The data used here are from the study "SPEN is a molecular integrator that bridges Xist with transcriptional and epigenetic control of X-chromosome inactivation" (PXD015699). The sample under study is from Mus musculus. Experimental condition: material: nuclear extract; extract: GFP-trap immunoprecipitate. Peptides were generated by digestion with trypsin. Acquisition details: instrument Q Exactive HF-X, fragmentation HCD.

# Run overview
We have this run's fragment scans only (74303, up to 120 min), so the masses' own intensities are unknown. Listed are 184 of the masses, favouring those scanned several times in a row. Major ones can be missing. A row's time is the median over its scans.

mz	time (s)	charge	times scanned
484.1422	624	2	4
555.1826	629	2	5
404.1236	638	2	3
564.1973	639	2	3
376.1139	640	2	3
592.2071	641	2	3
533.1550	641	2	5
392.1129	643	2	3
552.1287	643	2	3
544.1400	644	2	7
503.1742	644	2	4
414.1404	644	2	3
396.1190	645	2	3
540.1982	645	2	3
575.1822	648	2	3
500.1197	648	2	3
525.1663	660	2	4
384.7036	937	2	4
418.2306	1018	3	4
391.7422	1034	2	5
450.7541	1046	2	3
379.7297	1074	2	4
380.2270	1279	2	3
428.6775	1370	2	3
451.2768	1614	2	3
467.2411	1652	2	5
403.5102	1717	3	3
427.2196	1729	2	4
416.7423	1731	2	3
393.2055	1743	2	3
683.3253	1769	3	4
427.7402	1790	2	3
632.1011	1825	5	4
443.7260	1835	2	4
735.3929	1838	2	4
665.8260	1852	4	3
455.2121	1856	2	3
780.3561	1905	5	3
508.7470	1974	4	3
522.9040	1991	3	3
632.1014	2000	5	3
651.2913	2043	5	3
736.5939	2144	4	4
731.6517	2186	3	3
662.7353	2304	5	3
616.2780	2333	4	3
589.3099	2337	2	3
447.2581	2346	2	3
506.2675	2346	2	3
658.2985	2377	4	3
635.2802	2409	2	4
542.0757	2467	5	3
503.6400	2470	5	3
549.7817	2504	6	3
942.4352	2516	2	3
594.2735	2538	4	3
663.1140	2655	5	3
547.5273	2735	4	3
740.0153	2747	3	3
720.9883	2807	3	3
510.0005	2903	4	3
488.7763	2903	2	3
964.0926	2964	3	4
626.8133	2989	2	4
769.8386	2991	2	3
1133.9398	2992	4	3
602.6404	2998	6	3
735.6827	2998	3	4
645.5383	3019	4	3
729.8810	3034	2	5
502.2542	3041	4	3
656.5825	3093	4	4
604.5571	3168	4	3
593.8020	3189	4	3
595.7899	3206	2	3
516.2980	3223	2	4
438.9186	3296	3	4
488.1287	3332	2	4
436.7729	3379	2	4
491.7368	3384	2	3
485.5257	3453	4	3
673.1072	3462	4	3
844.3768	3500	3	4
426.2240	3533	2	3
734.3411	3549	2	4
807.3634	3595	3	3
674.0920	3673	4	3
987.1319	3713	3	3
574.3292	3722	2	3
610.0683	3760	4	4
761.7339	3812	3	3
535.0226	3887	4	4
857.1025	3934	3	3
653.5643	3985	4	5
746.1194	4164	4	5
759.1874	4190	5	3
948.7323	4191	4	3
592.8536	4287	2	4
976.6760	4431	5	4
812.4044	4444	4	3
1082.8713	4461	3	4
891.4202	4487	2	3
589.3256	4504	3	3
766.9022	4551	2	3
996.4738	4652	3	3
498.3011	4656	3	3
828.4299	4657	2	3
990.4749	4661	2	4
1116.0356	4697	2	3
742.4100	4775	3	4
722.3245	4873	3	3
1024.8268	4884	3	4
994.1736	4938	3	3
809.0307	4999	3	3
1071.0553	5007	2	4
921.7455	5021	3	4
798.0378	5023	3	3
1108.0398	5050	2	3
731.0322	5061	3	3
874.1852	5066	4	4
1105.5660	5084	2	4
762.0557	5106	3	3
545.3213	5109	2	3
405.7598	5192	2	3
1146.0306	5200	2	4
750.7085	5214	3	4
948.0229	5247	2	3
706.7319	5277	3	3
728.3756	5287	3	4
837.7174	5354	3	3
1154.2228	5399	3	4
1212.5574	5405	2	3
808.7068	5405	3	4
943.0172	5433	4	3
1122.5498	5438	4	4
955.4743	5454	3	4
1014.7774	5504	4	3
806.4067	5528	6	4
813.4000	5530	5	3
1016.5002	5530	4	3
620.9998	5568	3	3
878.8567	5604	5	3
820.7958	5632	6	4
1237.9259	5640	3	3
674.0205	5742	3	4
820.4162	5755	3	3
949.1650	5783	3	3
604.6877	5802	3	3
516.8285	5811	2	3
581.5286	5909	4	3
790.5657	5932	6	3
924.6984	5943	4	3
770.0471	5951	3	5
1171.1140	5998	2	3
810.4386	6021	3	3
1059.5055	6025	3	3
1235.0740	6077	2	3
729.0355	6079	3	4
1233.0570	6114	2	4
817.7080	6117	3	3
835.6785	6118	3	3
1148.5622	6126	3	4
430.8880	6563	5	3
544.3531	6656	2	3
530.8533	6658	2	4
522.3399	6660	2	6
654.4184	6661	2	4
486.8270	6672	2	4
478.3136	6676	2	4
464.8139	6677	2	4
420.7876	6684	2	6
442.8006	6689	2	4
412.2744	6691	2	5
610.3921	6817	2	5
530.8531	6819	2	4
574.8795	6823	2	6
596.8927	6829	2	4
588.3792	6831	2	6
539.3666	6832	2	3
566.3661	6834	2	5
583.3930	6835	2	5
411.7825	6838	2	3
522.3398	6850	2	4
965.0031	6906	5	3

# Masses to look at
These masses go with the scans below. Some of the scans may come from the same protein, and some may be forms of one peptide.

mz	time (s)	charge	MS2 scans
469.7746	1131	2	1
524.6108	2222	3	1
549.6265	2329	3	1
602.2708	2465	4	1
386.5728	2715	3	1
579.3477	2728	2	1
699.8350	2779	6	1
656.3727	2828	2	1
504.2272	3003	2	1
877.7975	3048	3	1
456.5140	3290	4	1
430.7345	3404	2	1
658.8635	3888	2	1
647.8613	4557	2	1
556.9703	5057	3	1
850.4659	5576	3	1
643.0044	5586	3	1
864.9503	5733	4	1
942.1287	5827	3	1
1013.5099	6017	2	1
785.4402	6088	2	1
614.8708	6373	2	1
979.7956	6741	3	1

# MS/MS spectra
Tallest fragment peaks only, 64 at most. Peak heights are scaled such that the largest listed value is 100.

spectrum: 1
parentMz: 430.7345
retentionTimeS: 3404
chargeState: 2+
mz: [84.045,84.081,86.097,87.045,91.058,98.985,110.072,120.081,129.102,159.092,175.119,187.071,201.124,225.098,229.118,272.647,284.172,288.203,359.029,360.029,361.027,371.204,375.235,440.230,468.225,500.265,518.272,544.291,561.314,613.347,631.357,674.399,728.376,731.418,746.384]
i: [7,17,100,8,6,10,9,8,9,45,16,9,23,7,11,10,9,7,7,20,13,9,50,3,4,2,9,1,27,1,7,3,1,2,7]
Best candidate: EGLWSLR
Match confidence: 0.99
From: E1A-binding protein p400 (Ep400, Q8CHI8)
Peak labels: 175.119 (y1), 288.203 (y2), 375.235 (y3), 561.314 (y4), 674.399 (y5), 731.418 (y6), 187.071 (b2), 544.291 (y4-NH3), 272.647 (y4-NH3 2+), 468.225 (b4-H2O), 201.124 (int SL), 84.045 (Imm-E-H2O), 86.097 (Imm-L/I), 159.092 (Imm-W)

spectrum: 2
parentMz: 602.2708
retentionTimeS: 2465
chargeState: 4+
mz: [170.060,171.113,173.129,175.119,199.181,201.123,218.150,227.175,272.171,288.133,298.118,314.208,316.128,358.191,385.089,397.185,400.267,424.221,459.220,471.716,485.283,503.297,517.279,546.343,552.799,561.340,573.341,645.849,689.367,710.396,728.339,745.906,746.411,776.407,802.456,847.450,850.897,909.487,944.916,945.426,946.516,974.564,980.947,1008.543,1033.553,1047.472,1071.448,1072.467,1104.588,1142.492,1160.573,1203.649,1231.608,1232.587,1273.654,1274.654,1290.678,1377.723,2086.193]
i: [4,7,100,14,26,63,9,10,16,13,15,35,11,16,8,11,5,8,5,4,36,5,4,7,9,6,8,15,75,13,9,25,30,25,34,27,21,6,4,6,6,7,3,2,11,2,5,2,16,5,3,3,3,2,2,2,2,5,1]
Best candidate: unknown

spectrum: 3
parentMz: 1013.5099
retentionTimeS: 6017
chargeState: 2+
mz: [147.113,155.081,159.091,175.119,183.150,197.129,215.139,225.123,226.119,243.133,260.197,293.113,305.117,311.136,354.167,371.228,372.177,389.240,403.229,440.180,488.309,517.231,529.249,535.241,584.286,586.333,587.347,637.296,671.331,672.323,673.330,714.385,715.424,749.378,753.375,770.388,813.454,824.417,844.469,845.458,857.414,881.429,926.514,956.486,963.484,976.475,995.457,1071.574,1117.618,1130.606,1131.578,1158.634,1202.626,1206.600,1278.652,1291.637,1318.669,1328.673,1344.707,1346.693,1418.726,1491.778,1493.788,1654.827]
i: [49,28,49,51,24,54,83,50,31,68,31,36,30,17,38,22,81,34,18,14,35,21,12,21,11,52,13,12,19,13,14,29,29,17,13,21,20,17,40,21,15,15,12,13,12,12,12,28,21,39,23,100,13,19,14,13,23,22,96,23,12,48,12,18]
Best candidate: EIEYFWSNIEQVVEIK
Match confidence: 0.99
From: E1A-binding protein p400 (Ep400, Q8CHI8)
Peak labels: 147.113 (y1), 260.197 (y2), 389.240 (y3), 488.309 (y4), 715.424 (y6), 844.469 (y7), 1158.634 (y10), 1344.707 (y11), 1491.778 (y12), 1654.827 (y13), 243.133 (b2), 372.177 (b3), 535.241 (b4), 371.228 (y3-H2O), 225.123 (b2-H2O), 354.167 (b3-H2O), 517.231 (b4-H2O), 215.139 (a2), 293.113 (int EY), 311.136 (int YF), 440.180 (int EYF), 159.091 (Imm-W)

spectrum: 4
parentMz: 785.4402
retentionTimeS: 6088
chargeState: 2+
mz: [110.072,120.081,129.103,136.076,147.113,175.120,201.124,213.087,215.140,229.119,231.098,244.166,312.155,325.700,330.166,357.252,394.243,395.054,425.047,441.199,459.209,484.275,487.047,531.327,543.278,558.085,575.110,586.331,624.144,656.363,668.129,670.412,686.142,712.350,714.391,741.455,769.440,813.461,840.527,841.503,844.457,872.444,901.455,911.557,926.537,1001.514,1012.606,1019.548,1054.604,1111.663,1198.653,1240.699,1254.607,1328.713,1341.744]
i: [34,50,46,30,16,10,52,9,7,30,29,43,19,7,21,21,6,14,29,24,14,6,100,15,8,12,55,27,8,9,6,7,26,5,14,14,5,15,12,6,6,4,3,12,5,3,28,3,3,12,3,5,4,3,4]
Best candidate: DITEVTAVAEAILPK
Match confidence: 0.99
From: E1A-binding protein p400 (Ep400, Q8CHI8)
Peak labels: 147.113 (y1), 244.166 (y2), 357.252 (y3), 670.412 (y6), 741.455 (y7), 840.527 (y8), 911.557 (y9), 1012.606 (y10), 1111.663 (y11), 1240.699 (y12), 229.119 (b2), 330.166 (b3), 459.209 (b4), 129.103 (y1-H2O), 312.155 (b3-H2O), 441.199 (b4-H2O), 712.350 (b7-H2O), 201.124 (a2)

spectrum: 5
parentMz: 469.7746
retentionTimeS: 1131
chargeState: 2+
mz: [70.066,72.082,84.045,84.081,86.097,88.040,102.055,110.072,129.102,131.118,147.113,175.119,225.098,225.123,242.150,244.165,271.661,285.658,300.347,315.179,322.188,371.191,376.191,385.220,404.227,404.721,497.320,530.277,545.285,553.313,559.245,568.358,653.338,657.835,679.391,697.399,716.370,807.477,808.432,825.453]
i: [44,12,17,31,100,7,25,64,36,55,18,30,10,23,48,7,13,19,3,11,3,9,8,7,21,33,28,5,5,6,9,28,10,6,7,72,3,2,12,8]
Best candidate: LQEAPRPK
Match confidence: 0.99
From: E1A-binding protein p400 (Ep400, Q8CHI8)
Peak labels: 147.113 (y1), 244.165 (y2), 497.320 (y4), 568.358 (y5), 697.399 (y6), 825.453 (y7), 242.150 (b2), 371.191 (b3), 129.102 (y1-H2O), 679.391 (y6-H2O), 808.432 (y7-NH3), 404.227 (y7-H2O 2+), 404.721 (y7-NH3 2+), 225.123 (b2-NH3), 70.066 (Imm-P), 84.045 (Imm-E-H2O), 84.081 (Imm-K-NH3), 86.097 (Imm-L/I), 102.055 (Imm-E)

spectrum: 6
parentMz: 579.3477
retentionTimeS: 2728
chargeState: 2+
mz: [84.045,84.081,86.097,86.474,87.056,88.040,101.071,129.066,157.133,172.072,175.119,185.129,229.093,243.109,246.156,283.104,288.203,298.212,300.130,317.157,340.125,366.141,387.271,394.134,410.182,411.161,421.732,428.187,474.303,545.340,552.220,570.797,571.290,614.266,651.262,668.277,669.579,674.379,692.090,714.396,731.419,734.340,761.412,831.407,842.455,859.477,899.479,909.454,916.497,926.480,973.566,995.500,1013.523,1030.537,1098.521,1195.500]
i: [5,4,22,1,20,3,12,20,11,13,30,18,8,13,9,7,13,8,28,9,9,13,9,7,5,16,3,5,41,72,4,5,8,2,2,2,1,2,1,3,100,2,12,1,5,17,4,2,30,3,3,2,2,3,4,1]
Best candidate: ALLVSANQTLK
Match confidence: 0.55
Peak labels: 674.379 (y6), 761.412 (y7), 973.566 (y9), 185.129 (b2), 298.212 (b3), 157.133 (a2), 84.045 (Imm-Q-NH3), 84.081 (Imm-K-NH3), 86.097 (Imm-L/I), 87.056 (Imm-N), 101.071 (Imm-Q)

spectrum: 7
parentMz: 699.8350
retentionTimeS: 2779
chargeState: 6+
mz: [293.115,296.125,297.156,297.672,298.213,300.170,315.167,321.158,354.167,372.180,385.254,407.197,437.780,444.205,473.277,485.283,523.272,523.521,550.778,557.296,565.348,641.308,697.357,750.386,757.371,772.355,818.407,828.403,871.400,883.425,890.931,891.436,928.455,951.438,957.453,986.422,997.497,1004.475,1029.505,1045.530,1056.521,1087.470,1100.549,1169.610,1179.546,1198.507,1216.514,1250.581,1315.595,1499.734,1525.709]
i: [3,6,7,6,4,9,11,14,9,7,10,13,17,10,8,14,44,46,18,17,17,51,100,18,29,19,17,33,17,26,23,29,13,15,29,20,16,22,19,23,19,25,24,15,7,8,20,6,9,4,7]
Best candidate: unassigned

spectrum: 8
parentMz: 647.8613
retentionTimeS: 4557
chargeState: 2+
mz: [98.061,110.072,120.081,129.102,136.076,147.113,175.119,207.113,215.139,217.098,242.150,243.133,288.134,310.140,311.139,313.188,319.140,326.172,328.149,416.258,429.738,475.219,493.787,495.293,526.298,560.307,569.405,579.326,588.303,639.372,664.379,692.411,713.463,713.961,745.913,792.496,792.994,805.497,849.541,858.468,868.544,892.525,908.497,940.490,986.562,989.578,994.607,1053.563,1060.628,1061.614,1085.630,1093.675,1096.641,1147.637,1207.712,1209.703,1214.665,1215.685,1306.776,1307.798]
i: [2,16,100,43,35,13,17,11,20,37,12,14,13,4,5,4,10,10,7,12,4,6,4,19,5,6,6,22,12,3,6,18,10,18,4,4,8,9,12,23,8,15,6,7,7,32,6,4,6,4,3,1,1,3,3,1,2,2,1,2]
Best candidate: FSAPSLLYGALR
Match confidence: 0.99
From: E1A-binding protein p400 (Ep400, Q8CHI8)
Peak labels: 175.119 (y1), 416.258 (y4), 579.326 (y5), 692.411 (y6), 805.497 (y7), 892.525 (y8), 989.578 (y9), 495.293 (y9 2+), 217.098 (b2-H2O), 288.134 (b3-H2O), 207.113 (a2), 242.150 (int GAL), 120.081 (Imm-F), 136.076 (Imm-Y)

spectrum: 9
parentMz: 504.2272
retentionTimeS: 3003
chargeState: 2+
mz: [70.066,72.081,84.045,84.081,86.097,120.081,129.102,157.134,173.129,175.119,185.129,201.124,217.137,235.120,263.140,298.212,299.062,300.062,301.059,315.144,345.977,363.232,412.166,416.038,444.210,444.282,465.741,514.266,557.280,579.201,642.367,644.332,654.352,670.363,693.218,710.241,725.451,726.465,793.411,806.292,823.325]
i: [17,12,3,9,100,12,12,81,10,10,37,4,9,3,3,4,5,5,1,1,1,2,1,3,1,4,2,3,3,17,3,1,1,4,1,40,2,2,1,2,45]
Best candidate: not identified

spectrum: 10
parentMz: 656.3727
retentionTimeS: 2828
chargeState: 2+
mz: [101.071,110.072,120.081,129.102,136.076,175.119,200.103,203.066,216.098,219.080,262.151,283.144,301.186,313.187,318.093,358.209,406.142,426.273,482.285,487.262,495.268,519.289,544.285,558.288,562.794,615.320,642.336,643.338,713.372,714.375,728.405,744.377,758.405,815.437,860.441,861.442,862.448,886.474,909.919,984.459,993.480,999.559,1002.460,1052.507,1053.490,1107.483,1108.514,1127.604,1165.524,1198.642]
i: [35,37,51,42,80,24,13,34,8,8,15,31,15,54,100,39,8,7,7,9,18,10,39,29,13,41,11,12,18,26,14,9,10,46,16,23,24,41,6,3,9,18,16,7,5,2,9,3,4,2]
Best candidate: IAQLASIAGPQSR
Match confidence: 0.99
From: E1A-binding protein p400 (Ep400, Q8CHI8)
Peak labels: 175.119 (y1), 262.151 (y2), 487.262 (y4), 544.285 (y5), 615.320 (y6), 728.405 (y7), 815.437 (y8), 886.474 (y9), 999.559 (y10), 313.187 (b3), 426.273 (b4), 101.071 (Imm-Q)
Apparently also in the isolation window: SDDMFAFHGPGK (2+), giving 203.066 (b2), 301.186 (y3), 318.093 (b3), 358.209 (y4), 495.268 (y5), 642.336 (y6), 713.372 (y7), 860.441 (y8)

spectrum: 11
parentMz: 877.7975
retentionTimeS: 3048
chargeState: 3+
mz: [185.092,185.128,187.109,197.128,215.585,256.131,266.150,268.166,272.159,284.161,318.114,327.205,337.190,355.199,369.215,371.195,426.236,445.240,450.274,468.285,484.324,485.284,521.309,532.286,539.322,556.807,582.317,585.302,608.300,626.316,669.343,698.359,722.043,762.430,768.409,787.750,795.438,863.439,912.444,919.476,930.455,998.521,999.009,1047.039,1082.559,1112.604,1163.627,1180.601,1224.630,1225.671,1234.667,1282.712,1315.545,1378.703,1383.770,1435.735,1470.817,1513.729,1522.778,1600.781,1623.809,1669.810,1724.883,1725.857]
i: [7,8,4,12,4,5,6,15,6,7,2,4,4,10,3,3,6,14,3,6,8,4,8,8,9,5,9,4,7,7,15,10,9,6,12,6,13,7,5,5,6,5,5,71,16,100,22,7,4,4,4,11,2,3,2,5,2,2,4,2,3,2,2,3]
Best candidate: LASPVAPGTLTTSGGSAPAQVVHTQQR
Match confidence: 0.99
From: E1A-binding protein p400 (Ep400, Q8CHI8)
Peak labels: 532.286 (y4), 669.343 (y5), 768.409 (y6), 1163.627 (y10), 582.317 (y10 2+), 1234.667 (y11), 1378.703 (y13), 1435.735 (y14), 1522.778 (y15), 1623.809 (y16), 1724.883 (y17), 919.476 (y18 2+), 998.521 (y20 2+), 1047.039 (y21 2+), 1082.559 (y22 2+), 1180.601 (y24 2+), 185.128 (b2), 272.159 (b3), 369.215 (b4), 468.285 (b5), 539.322 (b6), 450.274 (b5-H2O), 521.309 (b6-H2O), 185.092 (int SP), 197.128 (int PV), 256.131 (int ASP), 266.150 (int SPV-H2O), 268.166 (int PVA), 284.161 (int SPV), 327.205 (int QVV), 355.199 (int ASPV)

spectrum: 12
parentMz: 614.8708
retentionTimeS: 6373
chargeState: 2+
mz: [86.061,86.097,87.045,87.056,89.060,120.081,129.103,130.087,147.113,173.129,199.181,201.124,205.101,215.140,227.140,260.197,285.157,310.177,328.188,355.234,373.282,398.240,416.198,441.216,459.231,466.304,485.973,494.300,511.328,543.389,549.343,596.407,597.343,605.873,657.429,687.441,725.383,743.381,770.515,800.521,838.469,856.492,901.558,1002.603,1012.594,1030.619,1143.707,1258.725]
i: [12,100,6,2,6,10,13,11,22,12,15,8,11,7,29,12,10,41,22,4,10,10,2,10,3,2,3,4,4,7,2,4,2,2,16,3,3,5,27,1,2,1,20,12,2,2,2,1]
Best candidate: [+42.0106]-ALTMLNGLLIK
Match confidence: 0.99
From: Zinc finger SWIM domain-containing protein 1 (Zswim1, Q9CWV7)
Peak labels: 147.113 (y1), 260.197 (y2), 373.282 (y3), 543.389 (y5), 657.429 (y6), 770.515 (y7), 901.558 (y8), 1002.603 (y9), 227.140 (b2), 328.188 (b3), 459.231 (b4), 743.381 (b7), 129.103 (y1-H2O), 130.087 (y1-NH3), 549.343 (y10-H2O 2+), 310.177 (b3-H2O), 441.216 (b4-H2O), 86.061 (a1), 605.873 (precursor-H2O 2+), 215.140 (int LT), 285.157 (int LNG), 398.240 (int LNGL), 416.198 (int MLNG), 86.097 (Imm-L/I), 87.056 (Imm-N)

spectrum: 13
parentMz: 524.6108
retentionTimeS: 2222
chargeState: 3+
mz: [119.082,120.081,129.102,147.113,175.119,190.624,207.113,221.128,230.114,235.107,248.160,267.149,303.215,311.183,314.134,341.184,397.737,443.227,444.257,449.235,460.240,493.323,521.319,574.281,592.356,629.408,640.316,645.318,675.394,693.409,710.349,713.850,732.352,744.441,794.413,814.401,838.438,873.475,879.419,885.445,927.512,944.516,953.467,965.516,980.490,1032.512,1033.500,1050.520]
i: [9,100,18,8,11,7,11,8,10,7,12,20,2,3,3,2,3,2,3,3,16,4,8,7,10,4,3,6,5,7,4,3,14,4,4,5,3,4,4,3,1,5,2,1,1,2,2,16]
Best candidate: GRPPIATFSANPDTK
Match confidence: 0.99
From: E1A-binding protein p400 (Ep400, Q8CHI8)
Peak labels: 147.113 (y1), 248.160 (y2), 460.240 (y4), 574.281 (y5), 645.318 (y6), 732.352 (y7), 879.419 (y8), 311.183 (b3), 521.319 (b5), 592.356 (b6), 693.409 (b7), 927.512 (b9), 129.102 (y1-H2O), 1033.500 (y10-H2O), 675.394 (b7-H2O), 493.323 (a5), 207.113 (int FS-CO), 235.107 (int FS), 314.134 (int PDT), 120.081 (Imm-F)

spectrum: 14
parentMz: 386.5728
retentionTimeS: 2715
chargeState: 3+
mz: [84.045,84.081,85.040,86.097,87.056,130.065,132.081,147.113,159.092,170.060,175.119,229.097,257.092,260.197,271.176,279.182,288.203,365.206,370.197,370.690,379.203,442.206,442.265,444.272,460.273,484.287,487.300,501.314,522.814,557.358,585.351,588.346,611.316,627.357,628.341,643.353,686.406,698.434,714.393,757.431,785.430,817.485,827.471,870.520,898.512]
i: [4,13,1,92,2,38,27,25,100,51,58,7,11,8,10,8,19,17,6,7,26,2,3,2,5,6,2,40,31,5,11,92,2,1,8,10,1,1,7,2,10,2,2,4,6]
Best candidate: IARPFIEALK
Match confidence: 0.99
From: E1A-binding protein p400 (Ep400, Q8CHI8)
Peak labels: 147.113 (y1), 260.197 (y2), 460.273 (y4), 817.485 (y7), 487.300 (y8 2+), 522.814 (y9 2+), 585.351 (b5), 698.434 (b6), 827.471 (b7), 898.512 (b8), 442.265 (y4-H2O), 557.358 (a5), 870.520 (a8), 84.045 (Imm-E-H2O), 84.081 (Imm-K-NH3), 86.097 (Imm-L/I)

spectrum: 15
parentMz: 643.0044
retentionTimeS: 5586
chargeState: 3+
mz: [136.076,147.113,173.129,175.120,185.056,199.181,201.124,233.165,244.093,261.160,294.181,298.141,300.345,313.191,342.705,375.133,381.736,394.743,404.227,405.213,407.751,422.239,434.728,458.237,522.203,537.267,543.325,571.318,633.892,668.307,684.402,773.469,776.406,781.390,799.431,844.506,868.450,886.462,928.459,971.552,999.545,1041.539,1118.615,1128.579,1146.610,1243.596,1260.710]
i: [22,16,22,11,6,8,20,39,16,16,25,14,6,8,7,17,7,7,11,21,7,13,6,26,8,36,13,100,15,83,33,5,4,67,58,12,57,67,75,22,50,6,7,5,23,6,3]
Best candidate: RDSVLIDSLFIMDQFK
Match confidence: 0.99
From: E1A-binding protein p400 (Ep400, Q8CHI8)
Peak labels: 147.113 (y1), 294.181 (y2), 422.239 (y3), 537.267 (y4), 668.307 (y5), 781.390 (y6), 928.459 (y7), 1041.539 (y8), 1128.579 (y9), 1243.596 (y10), 458.237 (b4), 571.318 (b5), 684.402 (b6), 342.705 (b6 2+), 799.431 (b7), 886.462 (b8), 999.545 (b9), 1146.610 (b10), 404.227 (y3-H2O), 405.213 (y3-NH3), 776.406 (y13-NH3 2+), 868.450 (b8-H2O), 434.728 (b8-H2O 2+), 543.325 (a5), 971.552 (a9), 1118.615 (a10), 173.129 (int SL-CO), 201.124 (int SL), 233.165 (int LF-CO), 244.093 (int DQ), 261.160 (int LF), 375.133 (int MDQ), 522.203 (int MDQF)

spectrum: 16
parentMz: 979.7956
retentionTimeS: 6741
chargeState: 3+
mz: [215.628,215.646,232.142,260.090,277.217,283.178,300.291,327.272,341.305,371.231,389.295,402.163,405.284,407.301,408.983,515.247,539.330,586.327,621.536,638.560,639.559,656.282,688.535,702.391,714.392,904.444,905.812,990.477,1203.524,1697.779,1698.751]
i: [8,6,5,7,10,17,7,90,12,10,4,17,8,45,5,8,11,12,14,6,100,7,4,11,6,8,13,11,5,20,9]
Best candidate: no confident match

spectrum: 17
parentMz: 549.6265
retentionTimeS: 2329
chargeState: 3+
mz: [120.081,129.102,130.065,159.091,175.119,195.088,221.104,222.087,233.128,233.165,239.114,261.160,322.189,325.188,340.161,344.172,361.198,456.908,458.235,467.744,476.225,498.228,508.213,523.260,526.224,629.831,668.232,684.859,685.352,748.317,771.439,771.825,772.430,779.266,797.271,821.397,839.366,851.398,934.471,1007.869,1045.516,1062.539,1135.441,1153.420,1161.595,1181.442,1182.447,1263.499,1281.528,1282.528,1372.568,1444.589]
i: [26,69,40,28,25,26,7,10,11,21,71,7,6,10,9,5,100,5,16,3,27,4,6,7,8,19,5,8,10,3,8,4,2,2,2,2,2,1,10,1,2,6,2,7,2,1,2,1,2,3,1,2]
Best candidate: LFQPVQYGQKPEGR
Match confidence: 0.99
From: E1A-binding protein p400 (Ep400, Q8CHI8)
Peak labels: 175.119 (y1), 458.235 (y4), 934.471 (y8), 467.744 (y8 2+), 1062.539 (y9), 1161.595 (y10), 629.831 (y11 2+), 261.160 (b2), 1045.516 (y9-NH3), 523.260 (y9-NH3 2+), 684.859 (y12-H2O 2+), 685.352 (y12-NH3 2+), 233.165 (a2), 325.188 (int QPV), 120.081 (Imm-F)

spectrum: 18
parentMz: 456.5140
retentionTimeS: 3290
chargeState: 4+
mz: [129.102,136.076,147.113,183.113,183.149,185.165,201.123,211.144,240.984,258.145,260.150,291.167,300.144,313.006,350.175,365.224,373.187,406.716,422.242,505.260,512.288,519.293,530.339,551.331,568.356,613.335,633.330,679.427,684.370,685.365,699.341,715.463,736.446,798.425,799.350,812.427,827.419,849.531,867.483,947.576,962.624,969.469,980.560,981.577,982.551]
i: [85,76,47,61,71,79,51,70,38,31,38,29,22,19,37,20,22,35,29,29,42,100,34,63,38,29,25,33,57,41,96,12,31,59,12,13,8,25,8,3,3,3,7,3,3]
Best candidate: RSPPIKPLLGMNPFQK
Match confidence: 0.90
From: E1A-binding protein p400 (Ep400, Q8CHI8)
Peak labels: 147.113 (y1), 422.242 (y3), 519.293 (y4), 260.150 (y4 2+), 633.330 (y5), 551.331 (b5), 679.427 (b6), 530.339 (b10 2+), 129.102 (y1-H2O), 258.145 (y2-NH3), 373.187 (int PFQ), 512.288 (int PLLGM)

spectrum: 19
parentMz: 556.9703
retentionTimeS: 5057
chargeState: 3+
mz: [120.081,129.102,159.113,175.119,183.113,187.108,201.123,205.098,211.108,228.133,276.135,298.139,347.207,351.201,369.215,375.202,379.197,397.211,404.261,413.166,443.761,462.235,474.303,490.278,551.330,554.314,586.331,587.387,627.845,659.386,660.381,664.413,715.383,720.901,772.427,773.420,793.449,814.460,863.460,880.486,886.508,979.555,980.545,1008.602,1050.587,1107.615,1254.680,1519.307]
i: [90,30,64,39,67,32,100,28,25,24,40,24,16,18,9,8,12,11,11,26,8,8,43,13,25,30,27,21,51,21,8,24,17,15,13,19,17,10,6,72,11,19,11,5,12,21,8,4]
Best candidate: EVSVFGAVSELFTRK
Match confidence: 0.99
From: Hydroxymethylglutaryl-CoA lyase, mitochondrial (Hmgcl, P38060)
Peak labels: 404.261 (y3), 551.330 (y4), 664.413 (y5), 793.449 (y6), 880.486 (y7), 979.555 (y8), 490.278 (y8 2+), 1050.587 (y9), 1107.615 (y10), 554.314 (y10 2+), 1254.680 (y11), 627.845 (y11 2+), 720.901 (y13 2+), 129.102 (y1-H2O), 863.460 (y7-NH3), 211.108 (b2-H2O), 298.139 (b3-H2O), 397.211 (b4-H2O), 201.123 (a2), 159.113 (int VS-CO), 187.108 (int VS), 205.098 (int FG), 228.133 (int GAV), 276.135 (int FGA), 375.202 (int VFGA), 120.081 (Imm-F)

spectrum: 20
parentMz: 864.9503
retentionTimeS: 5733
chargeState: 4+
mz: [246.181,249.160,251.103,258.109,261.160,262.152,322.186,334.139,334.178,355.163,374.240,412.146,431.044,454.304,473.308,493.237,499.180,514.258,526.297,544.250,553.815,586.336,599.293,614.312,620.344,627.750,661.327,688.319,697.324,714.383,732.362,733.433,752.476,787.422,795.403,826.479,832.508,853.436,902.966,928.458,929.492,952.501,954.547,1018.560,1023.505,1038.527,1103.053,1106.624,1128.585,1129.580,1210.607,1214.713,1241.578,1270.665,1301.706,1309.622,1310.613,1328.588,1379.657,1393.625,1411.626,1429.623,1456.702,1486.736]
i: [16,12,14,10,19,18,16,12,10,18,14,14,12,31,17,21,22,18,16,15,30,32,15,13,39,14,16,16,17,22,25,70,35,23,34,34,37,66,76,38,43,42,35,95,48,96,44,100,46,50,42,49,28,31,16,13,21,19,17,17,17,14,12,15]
Best candidate: no reliable match
Some peaks fit a peptide that may have been co-isolated: TTEQDLKDYFSTFGEVLM[+15.9949]VQVK (3+), giving 246.181 (y2), 374.240 (y3), 473.308 (y4), 620.344 (y5), 688.319 (b6), 733.433 (y6), 1018.560 (y9)

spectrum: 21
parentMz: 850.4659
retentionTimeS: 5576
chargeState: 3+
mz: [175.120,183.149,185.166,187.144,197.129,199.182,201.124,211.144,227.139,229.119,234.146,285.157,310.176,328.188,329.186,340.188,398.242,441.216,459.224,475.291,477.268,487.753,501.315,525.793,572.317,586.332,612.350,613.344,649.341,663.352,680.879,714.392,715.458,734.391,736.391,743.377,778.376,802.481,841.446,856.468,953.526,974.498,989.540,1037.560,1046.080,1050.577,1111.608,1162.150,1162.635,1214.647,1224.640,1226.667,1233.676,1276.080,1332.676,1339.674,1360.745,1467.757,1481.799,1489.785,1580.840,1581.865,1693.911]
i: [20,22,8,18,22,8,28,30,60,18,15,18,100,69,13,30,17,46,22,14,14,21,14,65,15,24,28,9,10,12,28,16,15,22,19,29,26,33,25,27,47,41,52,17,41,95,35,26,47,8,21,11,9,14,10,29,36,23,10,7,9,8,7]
Relative to scan 12, the neutral mass is about 1320.65 Da heavier. Recurring here: that scan's b2, b3, b4 and b7. Moved by the same mass: scan 12's y1 to 1467.757 (y13 here), y2 to 1580.840 (y14 here).
Best candidate: [+42.0106]-ALTMLNGLLIKDSSPPMLHQISK
Match confidence: 0.99
From: Zinc finger SWIM domain-containing protein 1 (Zswim1, Q9CWV7)
Peak labels: 234.146 (y2), 475.291 (y4), 612.350 (y5), 953.526 (y8), 477.268 (y8 2+), 1050.577 (y9), 525.793 (y9 2+), 1224.640 (y11), 1339.674 (y12), 1467.757 (y13), 734.391 (y13 2+), 1580.840 (y14), 989.540 (y18 2+), 1046.080 (y19 2+), 1111.608 (y20 2+), 1162.150 (y21 2+), 227.139 (b2), 328.188 (b3), 459.224 (b4), 572.317 (b5), 743.377 (b7), 856.468 (b8), 1693.911 (b16), 1037.560 (y19-NH3 2+), 310.176 (b3-H2O), 441.216 (b4-H2O), 1481.799 (b14-H2O), 201.124 (int IS), 285.157 (int LNG), 398.242 (int LNGL)

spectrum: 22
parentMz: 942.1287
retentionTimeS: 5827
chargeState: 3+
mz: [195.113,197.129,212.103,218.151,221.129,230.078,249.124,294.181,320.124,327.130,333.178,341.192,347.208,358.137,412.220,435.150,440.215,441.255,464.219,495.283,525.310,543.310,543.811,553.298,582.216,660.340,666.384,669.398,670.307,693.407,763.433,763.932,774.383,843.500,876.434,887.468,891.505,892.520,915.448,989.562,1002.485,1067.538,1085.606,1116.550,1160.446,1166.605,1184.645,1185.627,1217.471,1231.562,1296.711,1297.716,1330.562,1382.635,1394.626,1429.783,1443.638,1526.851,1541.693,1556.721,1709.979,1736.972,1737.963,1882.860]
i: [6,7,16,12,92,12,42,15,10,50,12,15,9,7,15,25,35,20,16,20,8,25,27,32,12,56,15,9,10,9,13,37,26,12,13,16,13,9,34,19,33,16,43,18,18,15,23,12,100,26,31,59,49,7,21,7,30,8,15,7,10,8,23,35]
Best candidate: ATGINLVEADTVVFYDNDLNPVMDAK
Match confidence: 0.90
From: E1A-binding protein p400 (Ep400, Q8CHI8)
Peak labels: 218.151 (y2), 333.178 (y3), 464.219 (y4), 660.340 (y6), 774.383 (y7), 887.468 (y8), 1002.485 (y9), 1116.550 (y10), 1231.562 (y11), 1394.626 (y12), 1541.693 (y13), 669.398 (b7), 212.103 (b3-H2O), 440.215 (b5-NH3), 553.298 (b6-NH3), 1067.538 (b11-H2O), 1166.605 (b12-H2O)
Apparently also in the isolation window: TFFGDDFIPNDILIGCEEEAEEHGK (3+), giving 249.124 (b2), 341.192 (y3), 1217.471 (y11), 1330.562 (y12), 1382.635 (b12), 1443.638 (y13), 1556.721 (y14), 1882.860 (y17)

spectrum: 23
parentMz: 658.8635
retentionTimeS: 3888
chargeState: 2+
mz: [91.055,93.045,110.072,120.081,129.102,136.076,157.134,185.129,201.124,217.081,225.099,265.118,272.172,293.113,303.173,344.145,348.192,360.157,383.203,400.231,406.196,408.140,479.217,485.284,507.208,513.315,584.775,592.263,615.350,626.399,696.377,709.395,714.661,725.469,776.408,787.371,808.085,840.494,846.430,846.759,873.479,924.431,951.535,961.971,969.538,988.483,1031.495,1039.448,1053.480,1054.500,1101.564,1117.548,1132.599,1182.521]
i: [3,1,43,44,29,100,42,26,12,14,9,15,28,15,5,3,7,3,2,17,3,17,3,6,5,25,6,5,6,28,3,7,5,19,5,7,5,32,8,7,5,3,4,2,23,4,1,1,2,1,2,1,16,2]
Best candidate: ALYEDVILQPR
Match confidence: 0.99
From: E1A-binding protein p400 (Ep400, Q8CHI8)
Peak labels: 272.172 (y2), 400.231 (y3), 513.315 (y4), 626.399 (y5), 725.469 (y6), 840.494 (y7), 969.538 (y8), 1132.599 (y9), 185.129 (b2), 348.192 (b3), 592.263 (b5), 383.203 (y3-NH3), 951.535 (y8-H2O), 157.134 (a2), 265.118 (int YE-CO), 293.113 (int YE), 344.145 (int EDV), 406.196 (int LYE), 408.140 (int YED), 507.208 (int YEDV), 136.076 (Imm-Y)

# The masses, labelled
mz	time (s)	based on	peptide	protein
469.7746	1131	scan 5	LQEAPRPK	Ep400
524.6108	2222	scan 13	GRPPIATFSANPDTK	Ep400
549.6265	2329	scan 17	LFQPVQYGQKPEGR	Ep400
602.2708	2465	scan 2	unlabelled	-
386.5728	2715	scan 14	IARPFIEALK	Ep400
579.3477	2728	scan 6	ALLVSANQTLK (uncertain)	-
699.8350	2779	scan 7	unlabelled	-
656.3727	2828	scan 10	IAQLASIAGPQSR	Ep400
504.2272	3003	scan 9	unlabelled	-
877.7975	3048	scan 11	LASPVAPGTLTTSGGSAPAQVVHTQQR	Ep400
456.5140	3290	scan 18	RSPPIKPLLGMNPFQK	Ep400
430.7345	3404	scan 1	EGLWSLR	Ep400
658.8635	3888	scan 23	ALYEDVILQPR	Ep400
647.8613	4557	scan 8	FSAPSLLYGALR	Ep400
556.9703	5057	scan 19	EVSVFGAVSELFTRK	Hmgcl
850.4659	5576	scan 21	[+42.0106]-ALTMLNGLLIKDSSPPMLHQISK	Zswim1
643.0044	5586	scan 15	RDSVLIDSLFIMDQFK	Ep400
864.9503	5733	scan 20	unlabelled	-
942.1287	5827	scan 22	ATGINLVEADTVVFYDNDLNPVMDAK	Ep400
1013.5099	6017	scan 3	EIEYFWSNIEQVVEIK	Ep400
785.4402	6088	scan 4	DITEVTAVAEAILPK	Ep400
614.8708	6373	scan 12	[+42.0106]-ALTMLNGLLIK	Zswim1
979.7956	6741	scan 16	unlabelled	-

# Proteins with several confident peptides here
- Scans 1, 3, 4, 5, 8, 10, 11, 13, 14, 15, 17, 18, 22 and 23: 14 peptides of E1A-binding protein p400 (Ep400, Q8CHI8). These scans cover residues 790-796, 801-808, 875-890, 1026-1041, 1055-1069, 1080-1091, 1333-1343, 1462-1475, 1503-1517, 1524-1536, 1893-1918, 2015-2024, 2391-2406 and 2584-2610 of its 3072 residues.
- Scans 12 and 21: 2 peptides of Zinc finger SWIM domain-containing protein 1 (Zswim1, Q9CWV7). These scans cover residues 2-24 of its 455 residues.